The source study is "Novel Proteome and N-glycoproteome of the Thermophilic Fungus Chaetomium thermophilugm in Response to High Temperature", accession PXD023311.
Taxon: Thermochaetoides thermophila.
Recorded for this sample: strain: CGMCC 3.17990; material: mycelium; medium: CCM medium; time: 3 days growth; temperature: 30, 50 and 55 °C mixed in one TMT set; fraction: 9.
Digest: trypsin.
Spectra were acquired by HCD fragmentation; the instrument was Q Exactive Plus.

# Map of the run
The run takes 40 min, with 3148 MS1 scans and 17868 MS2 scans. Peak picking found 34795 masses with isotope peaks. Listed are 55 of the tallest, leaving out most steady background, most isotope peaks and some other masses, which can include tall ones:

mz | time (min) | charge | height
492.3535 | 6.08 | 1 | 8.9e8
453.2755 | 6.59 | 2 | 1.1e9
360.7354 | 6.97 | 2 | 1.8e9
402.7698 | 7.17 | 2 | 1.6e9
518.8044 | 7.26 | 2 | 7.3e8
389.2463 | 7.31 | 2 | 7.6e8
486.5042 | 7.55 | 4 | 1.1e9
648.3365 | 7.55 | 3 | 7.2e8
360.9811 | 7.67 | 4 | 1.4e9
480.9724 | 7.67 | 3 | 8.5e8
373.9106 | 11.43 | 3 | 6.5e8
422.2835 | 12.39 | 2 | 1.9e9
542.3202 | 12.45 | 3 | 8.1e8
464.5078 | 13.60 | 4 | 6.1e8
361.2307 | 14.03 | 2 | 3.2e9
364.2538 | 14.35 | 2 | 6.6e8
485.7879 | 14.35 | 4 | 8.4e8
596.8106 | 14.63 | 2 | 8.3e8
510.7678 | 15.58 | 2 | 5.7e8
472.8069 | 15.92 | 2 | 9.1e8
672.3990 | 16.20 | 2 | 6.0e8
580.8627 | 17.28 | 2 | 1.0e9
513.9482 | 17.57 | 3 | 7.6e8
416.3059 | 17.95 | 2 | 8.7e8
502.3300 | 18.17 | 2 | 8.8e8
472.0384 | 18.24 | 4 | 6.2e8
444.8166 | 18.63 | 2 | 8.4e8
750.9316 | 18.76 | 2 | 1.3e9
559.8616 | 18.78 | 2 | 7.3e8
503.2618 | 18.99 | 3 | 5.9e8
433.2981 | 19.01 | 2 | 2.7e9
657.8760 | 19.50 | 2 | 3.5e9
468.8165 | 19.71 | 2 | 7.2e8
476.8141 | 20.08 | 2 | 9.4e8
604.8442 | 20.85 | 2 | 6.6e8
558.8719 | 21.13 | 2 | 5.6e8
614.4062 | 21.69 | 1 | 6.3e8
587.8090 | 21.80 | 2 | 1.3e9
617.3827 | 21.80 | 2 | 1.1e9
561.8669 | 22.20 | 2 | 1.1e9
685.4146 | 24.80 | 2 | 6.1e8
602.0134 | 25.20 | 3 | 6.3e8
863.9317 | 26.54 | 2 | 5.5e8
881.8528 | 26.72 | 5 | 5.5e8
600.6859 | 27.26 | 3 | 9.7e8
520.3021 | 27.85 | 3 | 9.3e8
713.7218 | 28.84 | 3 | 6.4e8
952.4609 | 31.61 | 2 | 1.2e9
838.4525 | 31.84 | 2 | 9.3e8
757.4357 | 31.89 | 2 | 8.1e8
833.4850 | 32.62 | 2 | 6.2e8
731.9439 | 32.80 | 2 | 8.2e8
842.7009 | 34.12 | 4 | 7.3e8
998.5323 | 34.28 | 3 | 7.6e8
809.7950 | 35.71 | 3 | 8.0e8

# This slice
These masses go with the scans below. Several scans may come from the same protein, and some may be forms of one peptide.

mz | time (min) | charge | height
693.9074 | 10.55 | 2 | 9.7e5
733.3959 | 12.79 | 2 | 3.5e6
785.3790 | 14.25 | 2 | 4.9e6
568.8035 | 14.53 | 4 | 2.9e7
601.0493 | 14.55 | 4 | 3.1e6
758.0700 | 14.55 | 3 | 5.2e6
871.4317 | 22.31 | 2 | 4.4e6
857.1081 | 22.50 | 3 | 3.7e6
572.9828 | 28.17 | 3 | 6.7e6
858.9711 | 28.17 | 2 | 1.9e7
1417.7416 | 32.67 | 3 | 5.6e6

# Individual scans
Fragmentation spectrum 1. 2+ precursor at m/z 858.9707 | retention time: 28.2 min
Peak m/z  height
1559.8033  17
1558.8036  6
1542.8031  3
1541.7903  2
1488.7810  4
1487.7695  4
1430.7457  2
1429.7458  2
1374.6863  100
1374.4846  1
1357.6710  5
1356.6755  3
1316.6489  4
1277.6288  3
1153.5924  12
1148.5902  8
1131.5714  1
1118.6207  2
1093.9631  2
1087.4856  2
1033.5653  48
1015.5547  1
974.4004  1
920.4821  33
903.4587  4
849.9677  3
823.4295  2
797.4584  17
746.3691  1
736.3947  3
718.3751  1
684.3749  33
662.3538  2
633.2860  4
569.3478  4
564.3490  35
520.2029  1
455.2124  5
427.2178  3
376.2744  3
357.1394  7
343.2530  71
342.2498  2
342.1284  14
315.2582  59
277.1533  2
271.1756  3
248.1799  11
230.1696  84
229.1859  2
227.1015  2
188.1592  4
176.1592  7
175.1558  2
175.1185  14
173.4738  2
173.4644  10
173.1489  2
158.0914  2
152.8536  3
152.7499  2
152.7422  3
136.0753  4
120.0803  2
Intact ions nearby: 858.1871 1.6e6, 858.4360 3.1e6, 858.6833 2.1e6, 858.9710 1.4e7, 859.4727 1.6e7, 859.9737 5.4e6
Suggested sequence: (tmt)-IPEDIPSGDYLLR, 99%
Peak identities:
136.0753 → imm(Y)
158.0914 → y1-NH3
175.1185 → y1
227.1015 → internal-PE
230.1696 → cleaved tag
271.1756 → y2-NH3
277.1533 → internal-YL
315.2582 → a1
342.1284 → internal-PED
343.2530 → b1
357.1394 → internal-PSGD
455.2124 → internal-PEDI
520.2029 → internal-PSGDY
564.3490 → y4
569.3478 → b3
633.2860 → internal-PSGDYL
662.3538 → y5-NH3
684.3749 → b4
736.3947 → y6
797.4584 → b5
823.4295 → y7
849.9677 → prec-H2O++
903.4587 → y8-NH3
920.4821 → y8
1015.5547 → y9-H2O
1033.5653 → y9
1131.5714 → y10-NH3
1148.5902 → y10
1153.5924 → b9
1277.6288 → y11
1316.6489 → b10
1356.6755 → y12-H2O
1357.6710 → y12-NH3
1374.6863 → y12
1429.7458 → b11
1430.7457 → b11 M+1

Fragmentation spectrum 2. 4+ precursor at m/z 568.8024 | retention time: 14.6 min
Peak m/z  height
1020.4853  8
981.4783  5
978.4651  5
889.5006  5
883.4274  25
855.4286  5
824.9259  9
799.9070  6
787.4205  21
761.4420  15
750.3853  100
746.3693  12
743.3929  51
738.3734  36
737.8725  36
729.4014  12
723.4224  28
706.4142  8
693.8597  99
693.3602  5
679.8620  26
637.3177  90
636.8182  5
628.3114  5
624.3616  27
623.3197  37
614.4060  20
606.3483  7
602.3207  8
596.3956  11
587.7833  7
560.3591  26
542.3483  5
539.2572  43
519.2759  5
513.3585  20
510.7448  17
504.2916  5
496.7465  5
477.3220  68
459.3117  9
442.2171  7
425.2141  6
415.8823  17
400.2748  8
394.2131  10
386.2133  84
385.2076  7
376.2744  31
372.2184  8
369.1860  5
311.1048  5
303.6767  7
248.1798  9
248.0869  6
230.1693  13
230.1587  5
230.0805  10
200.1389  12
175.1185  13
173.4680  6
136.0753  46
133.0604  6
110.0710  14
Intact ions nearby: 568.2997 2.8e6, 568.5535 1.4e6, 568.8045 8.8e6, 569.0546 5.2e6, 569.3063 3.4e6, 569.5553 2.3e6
Suggested sequence: (tmt)-EAMGGAHHGPVLVYM(ox)TK(tmt), 99%
Peak identities:
110.0710 → imm(H)
136.0753 → imm(Y)
230.1587 → y2-H2O++
230.1693 → cleaved tag
303.6767 → y3-H2O++
311.1048 → internal-YM(ox)
376.2744 → y1
385.2076 → y4-H2O++
394.2131 → y4++
425.2141 → b11+++
442.2171 → b7++
459.3117 → y2-H2O
477.3220 → y2
510.7448 → b8++
539.2572 → b9++
560.3591 → y3-CH4SO
587.7833 → b10++
606.3483 → y3-H2O
624.3616 → y3
628.3114 → b11-H2O++
637.3177 → b11++
693.8597 → b12++
723.4224 → y4-CH4SO
743.3929 → b13++
746.3693 → b6
787.4205 → y4
824.9259 → b14++
855.4286 → a7
883.4274 → b7
1020.4853 → b8
Another precursor seems to contribute: (tmt)-AVLTM(ox)QDN [z=2] - y1 133.0604, y2 248.0869, b2 400.2748, b3 513.3585, b4 614.4060, b5 761.4420, b6 889.5006

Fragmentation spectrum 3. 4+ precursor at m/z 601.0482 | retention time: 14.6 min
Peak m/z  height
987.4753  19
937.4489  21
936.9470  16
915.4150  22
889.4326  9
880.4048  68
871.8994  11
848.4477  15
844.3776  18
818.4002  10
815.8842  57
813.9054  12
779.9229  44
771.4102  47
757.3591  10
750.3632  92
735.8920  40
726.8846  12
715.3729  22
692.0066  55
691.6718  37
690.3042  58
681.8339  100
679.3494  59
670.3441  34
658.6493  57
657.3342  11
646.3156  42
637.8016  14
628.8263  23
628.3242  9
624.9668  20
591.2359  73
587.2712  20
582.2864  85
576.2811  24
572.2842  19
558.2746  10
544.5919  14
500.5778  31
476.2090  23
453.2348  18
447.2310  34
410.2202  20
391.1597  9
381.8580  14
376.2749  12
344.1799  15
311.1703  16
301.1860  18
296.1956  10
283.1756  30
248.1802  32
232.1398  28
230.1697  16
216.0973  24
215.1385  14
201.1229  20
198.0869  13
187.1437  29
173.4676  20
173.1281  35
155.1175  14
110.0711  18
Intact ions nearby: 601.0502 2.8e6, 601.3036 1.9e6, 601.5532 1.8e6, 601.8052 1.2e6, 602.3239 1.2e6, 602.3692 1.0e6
Suggested sequence: AGSIVTIEMHAQPGDRDC(cam)SK(tmt), 99%
Peak identities:
110.0711 → imm(H)
173.1281 → internal-SI-CO
187.1437 → internal-TI-CO
198.0869 → b3-H2O
201.1229 → internal-SI
215.1385 → internal-TI
216.0973 → b3
230.1697 → cleaved tag
311.1703 → b4-H2O
344.1799 → internal-TIE
376.2749 → y1
500.5778 → y11+++
582.2864 → y8++
587.2712 → y13+++
624.9668 → y14+++
637.8016 → y9-NH3++
646.3156 → y9++
658.6493 → y15+++
681.8339 → y10++
691.6718 → y16+++
692.0066 → y16+++ M+1
750.3632 → y11++
815.8842 → y12++
871.8994 → y13-NH3++
880.4048 → y13++
936.9470 → y14++
937.4489 → y14++ M+1
987.4753 → y15++

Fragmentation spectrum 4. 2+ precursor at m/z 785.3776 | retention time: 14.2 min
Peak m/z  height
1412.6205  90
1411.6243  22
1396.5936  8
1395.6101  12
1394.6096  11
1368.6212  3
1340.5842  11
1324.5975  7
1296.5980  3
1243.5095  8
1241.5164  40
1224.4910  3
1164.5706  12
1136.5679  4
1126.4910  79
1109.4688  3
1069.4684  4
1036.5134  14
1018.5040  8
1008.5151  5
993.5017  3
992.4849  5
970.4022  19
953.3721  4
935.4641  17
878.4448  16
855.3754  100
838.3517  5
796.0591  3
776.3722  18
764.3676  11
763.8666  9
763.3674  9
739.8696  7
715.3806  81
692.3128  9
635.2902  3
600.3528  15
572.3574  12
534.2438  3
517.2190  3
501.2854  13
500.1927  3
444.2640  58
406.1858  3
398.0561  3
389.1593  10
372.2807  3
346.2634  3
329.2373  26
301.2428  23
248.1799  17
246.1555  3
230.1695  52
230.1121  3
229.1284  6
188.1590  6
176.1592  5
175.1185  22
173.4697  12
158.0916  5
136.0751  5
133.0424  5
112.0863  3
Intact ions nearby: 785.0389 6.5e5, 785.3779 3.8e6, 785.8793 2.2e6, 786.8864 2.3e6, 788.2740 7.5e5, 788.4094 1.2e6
Suggested sequence: (tmt)-VDGVDYGTQC(cam)AR, 99%
Peak identities:
112.0863 → imm(R-NH3)
133.0424 → imm(C(cam))
136.0751 → imm(Y)
158.0916 → y1-NH3
175.1185 → y1
229.1284 → y2-NH3
230.1121 → internal-TQ
230.1695 → cleaved tag
246.1555 → y2
301.2428 → a1
329.2373 → b1
389.1593 → y3-NH3
406.1858 → y3
444.2640 → b2
501.2854 → b3
517.2190 → y4-NH3
534.2438 → y4
572.3574 → a4
600.3528 → b4
635.2902 → y5
692.3128 → y6
715.3806 → b5
776.3722 → prec-H2O++
838.3517 → y7-NH3
855.3754 → y7
878.4448 → b6
935.4641 → b7
953.3721 → y8-NH3
970.4022 → y8
1008.5151 → a8
1018.5040 → b8-H2O
1036.5134 → b8
1069.4684 → y9
1109.4688 → y10-NH3
1126.4910 → y10
1136.5679 → a9
1164.5706 → b9
1224.4910 → y11-NH3
1241.5164 → y11
1296.5980 → a10
1324.5975 → b10

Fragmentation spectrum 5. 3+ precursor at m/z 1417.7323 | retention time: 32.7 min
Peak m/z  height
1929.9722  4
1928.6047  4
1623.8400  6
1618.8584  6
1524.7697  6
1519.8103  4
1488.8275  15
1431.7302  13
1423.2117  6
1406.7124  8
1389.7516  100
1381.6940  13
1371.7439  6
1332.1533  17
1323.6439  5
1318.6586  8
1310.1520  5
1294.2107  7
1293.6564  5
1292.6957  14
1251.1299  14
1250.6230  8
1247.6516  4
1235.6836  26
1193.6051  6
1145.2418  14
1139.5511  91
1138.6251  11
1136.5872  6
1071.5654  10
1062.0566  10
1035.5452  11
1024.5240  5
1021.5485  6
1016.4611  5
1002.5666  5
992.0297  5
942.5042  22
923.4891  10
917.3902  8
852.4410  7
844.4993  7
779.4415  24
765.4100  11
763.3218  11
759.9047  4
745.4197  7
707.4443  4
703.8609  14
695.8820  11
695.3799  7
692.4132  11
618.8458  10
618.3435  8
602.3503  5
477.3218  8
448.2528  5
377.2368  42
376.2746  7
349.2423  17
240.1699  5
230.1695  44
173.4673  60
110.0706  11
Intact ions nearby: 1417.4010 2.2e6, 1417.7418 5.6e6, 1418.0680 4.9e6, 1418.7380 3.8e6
Suggested sequence: (tmt)-FPGAYSATDPGILVNIHSAMNNYVVPGPPVYSGGTTK(tmt) via the M+1 peak, 98%
Peak identities:
110.0706 → imm(H)
230.1695 → cleaved tag
349.2423 → a1
376.2746 → y1
377.2368 → b1
448.2528 → internal-PGPPV
477.3218 → y2
602.3503 → b4
618.3435 → y10++
618.8458 → y10++ M+1
692.4132 → y5
695.3799 → y12++
695.8820 → y12++ M+1
765.4100 → b5
779.4415 → y6
852.4410 → b6
923.4891 → b7
942.5042 → y7
992.0297 → b17++
1024.5240 → b8
1035.5452 → b18++
1062.0566 → b19-H2O++
1136.5872 → b20++
1138.6251 → y9
1139.5511 → b9
1193.6051 → b21++
1235.6836 → y10
1250.6230 → b22++
1251.1299 → y22-NH3++
1292.6957 → y11
1323.6439 → b23-NH3++
1332.1533 → b23++
1371.7439 → y12-H2O
1381.6940 → b24++
1389.7516 → y12
1406.7124 → b12
1488.8275 → y13
1519.8103 → b13
1618.8584 → b14

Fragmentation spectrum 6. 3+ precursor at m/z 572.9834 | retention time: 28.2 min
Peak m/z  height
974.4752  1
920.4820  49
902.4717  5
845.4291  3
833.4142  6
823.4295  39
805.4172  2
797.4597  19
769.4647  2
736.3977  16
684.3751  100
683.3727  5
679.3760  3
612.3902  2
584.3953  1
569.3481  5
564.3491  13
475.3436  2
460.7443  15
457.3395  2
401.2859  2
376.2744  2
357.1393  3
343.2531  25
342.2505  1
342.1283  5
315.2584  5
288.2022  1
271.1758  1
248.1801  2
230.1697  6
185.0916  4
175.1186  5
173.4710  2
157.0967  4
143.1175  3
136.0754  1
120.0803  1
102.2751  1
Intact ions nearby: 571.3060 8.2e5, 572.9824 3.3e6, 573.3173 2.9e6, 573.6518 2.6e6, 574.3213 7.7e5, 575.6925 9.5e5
The same neutral mass as scan 1, in a different charge state and at about the same time. Shared peaks include that scan's b3, b4, b5, y1, y4, y6, y7 and y8.
Suggested sequence: (tmt)-IPEDIPSGDYLLR, 99%
Peak identities:
136.0754 → imm(Y)
157.0967 → internal-PS-CO
175.1186 → y1
185.0916 → internal-PS
230.1697 → cleaved tag
271.1758 → y2-NH3
288.2022 → y2
315.2584 → a1
342.1283 → internal-PED
343.2531 → b1
357.1393 → internal-PSGD
401.2859 → y3
460.7443 → y8++
564.3491 → y4
569.3481 → b3
679.3760 → y5
684.3751 → b4
736.3977 → y6
769.4647 → a5
797.4597 → b5
805.4172 → y7-H2O
823.4295 → y7
902.4717 → y8-H2O
920.4820 → y8

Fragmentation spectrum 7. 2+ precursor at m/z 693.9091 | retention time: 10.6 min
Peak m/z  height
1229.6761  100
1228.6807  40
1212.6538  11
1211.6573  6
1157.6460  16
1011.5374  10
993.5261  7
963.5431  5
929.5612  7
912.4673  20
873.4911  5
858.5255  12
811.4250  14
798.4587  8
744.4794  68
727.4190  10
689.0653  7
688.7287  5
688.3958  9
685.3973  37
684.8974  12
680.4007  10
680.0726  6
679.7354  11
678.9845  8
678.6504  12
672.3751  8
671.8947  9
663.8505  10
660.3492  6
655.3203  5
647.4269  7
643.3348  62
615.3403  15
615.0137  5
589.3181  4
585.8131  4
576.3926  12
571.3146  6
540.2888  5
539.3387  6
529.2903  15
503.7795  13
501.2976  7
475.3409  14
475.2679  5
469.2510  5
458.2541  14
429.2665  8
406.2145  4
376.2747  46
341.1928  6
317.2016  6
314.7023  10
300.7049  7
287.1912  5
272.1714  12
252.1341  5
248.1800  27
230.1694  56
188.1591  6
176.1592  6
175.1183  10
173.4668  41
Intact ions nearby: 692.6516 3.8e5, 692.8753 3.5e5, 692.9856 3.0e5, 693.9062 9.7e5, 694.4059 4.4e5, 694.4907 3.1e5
Suggested sequence: (tmt)-GGNANPATVK(tmt), 99%
Peak identities:
230.1694 → cleaved tag
287.1912 → b1
376.2747 → y1
458.2541 → b3
475.3409 → y2
501.2976 → a4
529.2903 → b4
576.3926 → y3
615.3403 → a5
643.3348 → b5
647.4269 → y4
684.8974 → prec-H2O++
685.3973 → prec-NH3++
744.4794 → y5
811.4250 → b7
858.5255 → y6
912.4673 → b8
929.5612 → y7
993.5261 → b9-H2O
1011.5374 → b9

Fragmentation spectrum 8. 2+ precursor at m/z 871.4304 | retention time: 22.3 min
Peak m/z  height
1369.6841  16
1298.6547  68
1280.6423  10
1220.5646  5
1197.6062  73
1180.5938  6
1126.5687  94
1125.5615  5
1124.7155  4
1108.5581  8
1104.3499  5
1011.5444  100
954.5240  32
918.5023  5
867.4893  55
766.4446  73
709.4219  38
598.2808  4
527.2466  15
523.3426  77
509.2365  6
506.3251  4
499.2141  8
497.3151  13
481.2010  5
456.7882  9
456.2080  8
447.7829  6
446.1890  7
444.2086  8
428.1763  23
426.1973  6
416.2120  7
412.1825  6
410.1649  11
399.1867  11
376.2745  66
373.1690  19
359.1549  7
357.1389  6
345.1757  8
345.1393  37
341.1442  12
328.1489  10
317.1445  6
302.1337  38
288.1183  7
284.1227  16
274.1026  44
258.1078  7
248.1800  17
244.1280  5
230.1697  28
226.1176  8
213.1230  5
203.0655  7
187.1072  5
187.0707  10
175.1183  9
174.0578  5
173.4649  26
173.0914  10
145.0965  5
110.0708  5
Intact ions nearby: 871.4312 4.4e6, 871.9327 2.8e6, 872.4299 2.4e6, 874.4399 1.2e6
Suggested sequence: VSDAATADGSTGWFK(tmt), 99%
Peak identities:
145.0965 → internal-AT-CO
173.0914 → internal-AT
187.0707 → internal-DA
187.1072 → b2
203.0655 → internal-SD
226.1176 → internal-AAT-H2O
230.1697 → cleaved tag
244.1280 → internal-AAT
258.1078 → internal-DAA
274.1026 → internal-SDA
284.1227 → b3-H2O
288.1183 → internal-TAD
302.1337 → b3
345.1393 → internal-SDAA
345.1757 → a4
359.1549 → internal-DAAT
373.1690 → b4
376.2745 → y1
416.2120 → a5
426.1973 → b5-H2O
444.2086 → b5
523.3426 → y2
527.2466 → b6-H2O
598.2808 → b7-H2O
709.4219 → y3
766.4446 → y4
867.4893 → y5
954.5240 → y6
1011.5444 → y7
1108.5581 → y8-H2O
1126.5687 → y8
1197.6062 → y9
1280.6423 → y10-H2O
1298.6547 → y10
1369.6841 → y11

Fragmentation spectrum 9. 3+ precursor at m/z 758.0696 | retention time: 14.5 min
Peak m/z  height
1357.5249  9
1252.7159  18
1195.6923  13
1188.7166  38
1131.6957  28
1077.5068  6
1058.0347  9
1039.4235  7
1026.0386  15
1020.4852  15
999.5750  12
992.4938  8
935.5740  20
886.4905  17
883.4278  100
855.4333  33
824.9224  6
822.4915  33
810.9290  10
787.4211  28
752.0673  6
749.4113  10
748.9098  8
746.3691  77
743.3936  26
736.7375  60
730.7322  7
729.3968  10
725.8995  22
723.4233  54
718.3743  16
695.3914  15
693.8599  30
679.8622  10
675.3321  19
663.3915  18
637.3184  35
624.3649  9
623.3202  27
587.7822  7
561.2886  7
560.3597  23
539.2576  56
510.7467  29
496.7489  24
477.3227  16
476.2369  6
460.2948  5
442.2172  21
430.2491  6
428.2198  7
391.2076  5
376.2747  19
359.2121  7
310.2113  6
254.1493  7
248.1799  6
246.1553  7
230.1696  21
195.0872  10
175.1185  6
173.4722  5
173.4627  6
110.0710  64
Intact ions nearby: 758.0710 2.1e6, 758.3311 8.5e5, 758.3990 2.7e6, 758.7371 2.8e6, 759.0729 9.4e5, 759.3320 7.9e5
The same neutral mass as scan 2, at another charge and at about the same time. Recurring here: that scan's b10++, b11++, b12++, b13++, b14++, y1, y2 and y4.
Suggested sequence: (tmt)-EAMGGAHHGPVLVYM(ox)TK(tmt), 99%
Peak identities:
110.0710 → imm(H)
195.0872 → internal-HG
230.1696 → cleaved tag
254.1493 → internal-GPV
310.2113 → internal-PVL
359.2121 → b1
376.2747 → y1
391.2076 → internal-HGPV
430.2491 → b2
442.2172 → b7++
460.2948 → y2-NH3
477.3227 → y2
510.7467 → b8++
539.2576 → b9++
560.3597 → y3-CH4SO
561.2886 → b3
587.7822 → b10++
637.3184 → b11++
663.3915 → y10-CH4SO++
675.3321 → b5
693.8599 → b12++
695.3914 → y10++
718.3743 → a6
723.4233 → y4-CH4SO
736.7375 → prec-CH4SO+++
743.3936 → b13++
746.3691 → b6
752.0673 → prec-H2O+++
787.4211 → y4
822.4915 → y5-CH4SO
824.9224 → b14++
855.4333 → a7
883.4278 → b7
886.4905 → y5
935.5740 → y6-CH4SO
992.4938 → a8
999.5750 → y6
1020.4852 → b8
1077.5068 → b9
1131.6957 → y8-CH4SO
1188.7166 → y9-CH4SO
1195.6923 → y8
1252.7159 → y9

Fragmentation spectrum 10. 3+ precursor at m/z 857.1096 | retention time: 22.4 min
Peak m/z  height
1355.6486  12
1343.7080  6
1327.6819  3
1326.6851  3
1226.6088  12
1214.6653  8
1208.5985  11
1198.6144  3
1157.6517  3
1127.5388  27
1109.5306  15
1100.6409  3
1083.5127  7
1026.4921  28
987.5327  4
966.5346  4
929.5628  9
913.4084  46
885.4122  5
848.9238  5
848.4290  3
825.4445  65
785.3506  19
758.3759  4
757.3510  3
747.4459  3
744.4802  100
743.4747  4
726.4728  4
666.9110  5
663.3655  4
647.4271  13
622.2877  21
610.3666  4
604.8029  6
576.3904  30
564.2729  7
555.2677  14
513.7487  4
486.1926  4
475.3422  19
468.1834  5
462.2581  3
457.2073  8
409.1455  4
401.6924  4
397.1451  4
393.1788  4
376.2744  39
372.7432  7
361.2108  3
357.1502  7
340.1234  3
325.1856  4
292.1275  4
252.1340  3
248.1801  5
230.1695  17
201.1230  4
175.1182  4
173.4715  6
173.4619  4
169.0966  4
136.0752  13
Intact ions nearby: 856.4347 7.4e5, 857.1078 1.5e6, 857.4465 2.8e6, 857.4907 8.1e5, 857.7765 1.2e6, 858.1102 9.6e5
Against scan 7, the neutral mass is about 1182.50 Da heavier. Shared peaks include scan 7's y1, y2, y3, y4, y5 and y7.
Suggested sequence: (tmt)-MTC(cam)YQLTVEGGGNANPATVK(tmt), 99%
Peak identities:
136.0752 → imm(Y)
169.0966 → internal-PA
201.1230 → internal-TV
230.1695 → cleaved tag
292.1275 → internal-YQ
357.1502 → internal-GNAN
361.2108 → b1
372.7432 → y5++
376.2744 → y1
462.2581 → b2
475.3422 → y2
576.3904 → y3
622.2877 → b3
647.4271 → y4
726.4728 → y5-H2O
744.4802 → y5
757.3510 → a4
785.3506 → b4
885.4122 → a5
913.4084 → b5
929.5628 → y7
1026.4921 → b6
1109.5306 → b7-H2O
1127.5388 → b7
1157.6517 → y10
1198.6144 → a8
1208.5985 → b8-H2O
1214.6653 → y11
1226.6088 → b8
1326.6851 → y12-NH3
1327.6819 → y12-NH3 M+1
1343.7080 → y12
1355.6486 → b9

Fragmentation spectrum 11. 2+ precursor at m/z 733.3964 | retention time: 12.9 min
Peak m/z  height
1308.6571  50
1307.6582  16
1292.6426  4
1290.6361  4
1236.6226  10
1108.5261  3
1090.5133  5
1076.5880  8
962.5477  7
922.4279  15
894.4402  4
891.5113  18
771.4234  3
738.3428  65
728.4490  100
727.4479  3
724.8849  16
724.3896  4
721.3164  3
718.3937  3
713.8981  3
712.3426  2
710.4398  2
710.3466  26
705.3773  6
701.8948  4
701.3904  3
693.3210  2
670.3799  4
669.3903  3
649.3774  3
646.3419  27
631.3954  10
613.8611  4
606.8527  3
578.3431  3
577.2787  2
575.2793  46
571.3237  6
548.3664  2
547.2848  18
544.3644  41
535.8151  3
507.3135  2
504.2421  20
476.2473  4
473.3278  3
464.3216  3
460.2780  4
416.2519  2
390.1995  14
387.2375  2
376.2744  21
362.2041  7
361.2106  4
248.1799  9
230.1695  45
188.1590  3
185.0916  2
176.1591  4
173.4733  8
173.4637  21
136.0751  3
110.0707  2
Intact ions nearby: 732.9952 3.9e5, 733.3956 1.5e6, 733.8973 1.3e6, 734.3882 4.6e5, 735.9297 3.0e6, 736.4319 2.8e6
Suggested sequence: (tmt)-C(cam)NAYPSPAK(tmt), 99%
Peak identities:
136.0751 → imm(Y)
185.0916 → internal-PS
230.1695 → cleaved tag
362.2041 → a1
376.2744 → y1
390.1995 → b1
476.2473 → a2
504.2421 → b2
544.3644 → y3
547.2848 → a3
575.2793 → b3
631.3954 → y4
710.3466 → a4
710.4398 → y5-H2O
721.3164 → b4-NH3
724.3896 → prec-H2O++
724.8849 → prec-NH3++
728.4490 → y5
738.3428 → b4
891.5113 → y6
922.4279 → b6
962.5477 → y7
1076.5880 → y8
1090.5133 → b8

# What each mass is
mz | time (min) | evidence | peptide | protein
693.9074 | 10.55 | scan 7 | (tmt)-GGNANPATVK(tmt) | lytic cellulose monooxygenase (C4-dehydrogenating) (G0S408)
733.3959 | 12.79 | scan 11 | (tmt)-C(cam)NAYPSPAK(tmt) | lytic cellulose monooxygenase (C4-dehydrogenating) (G0S408)
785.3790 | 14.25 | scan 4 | (tmt)-VDGVDYGTQC(cam)AR | lytic cellulose monooxygenase (C4-dehydrogenating) (G0S408)
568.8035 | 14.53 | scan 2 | (tmt)-EAMGGAHHGPVLVYM(ox)TK(tmt) | lytic cellulose monooxygenase (C4-dehydrogenating) (G0S408)
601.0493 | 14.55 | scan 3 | AGSIVTIEMHAQPGDRDC(cam)SK(tmt) | lytic cellulose monooxygenase (C4-dehydrogenating) (G0S408)
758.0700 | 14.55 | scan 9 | (tmt)-EAMGGAHHGPVLVYM(ox)TK(tmt) | lytic cellulose monooxygenase (C4-dehydrogenating) (G0S408)
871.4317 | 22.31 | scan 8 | VSDAATADGSTGWFK(tmt) | lytic cellulose monooxygenase (C4-dehydrogenating) (G0S408)
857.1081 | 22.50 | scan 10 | (tmt)-MTC(cam)YQLTVEGGGNANPATVK(tmt) | lytic cellulose monooxygenase (C4-dehydrogenating) (G0S408)
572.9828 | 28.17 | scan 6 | (tmt)-IPEDIPSGDYLLR | lytic cellulose monooxygenase (C4-dehydrogenating) (G0S408)
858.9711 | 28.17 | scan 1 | (tmt)-IPEDIPSGDYLLR | lytic cellulose monooxygenase (C4-dehydrogenating) (G0S408)
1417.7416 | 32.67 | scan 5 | (tmt)-FPGAYSATDPGILVNIHSAMNNYVVPGPPVYSGGTTK(tmt) via the M+1 peak | lytic cellulose monooxygenase (C4-dehydrogenating) (G0S408)

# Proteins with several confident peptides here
- Scans 1, 2, 3, 4, 5, 6, 7, 8, 9, 10 and 11: 9 peptides of lytic cellulose monooxygenase (C4-dehydrogenating) (CTHT_0022130, G0S408, Chaetomium thermophilum). These scans cover residues 28-39, 57-65, 72-123, 159-171 and 190-246 of its 322 residues.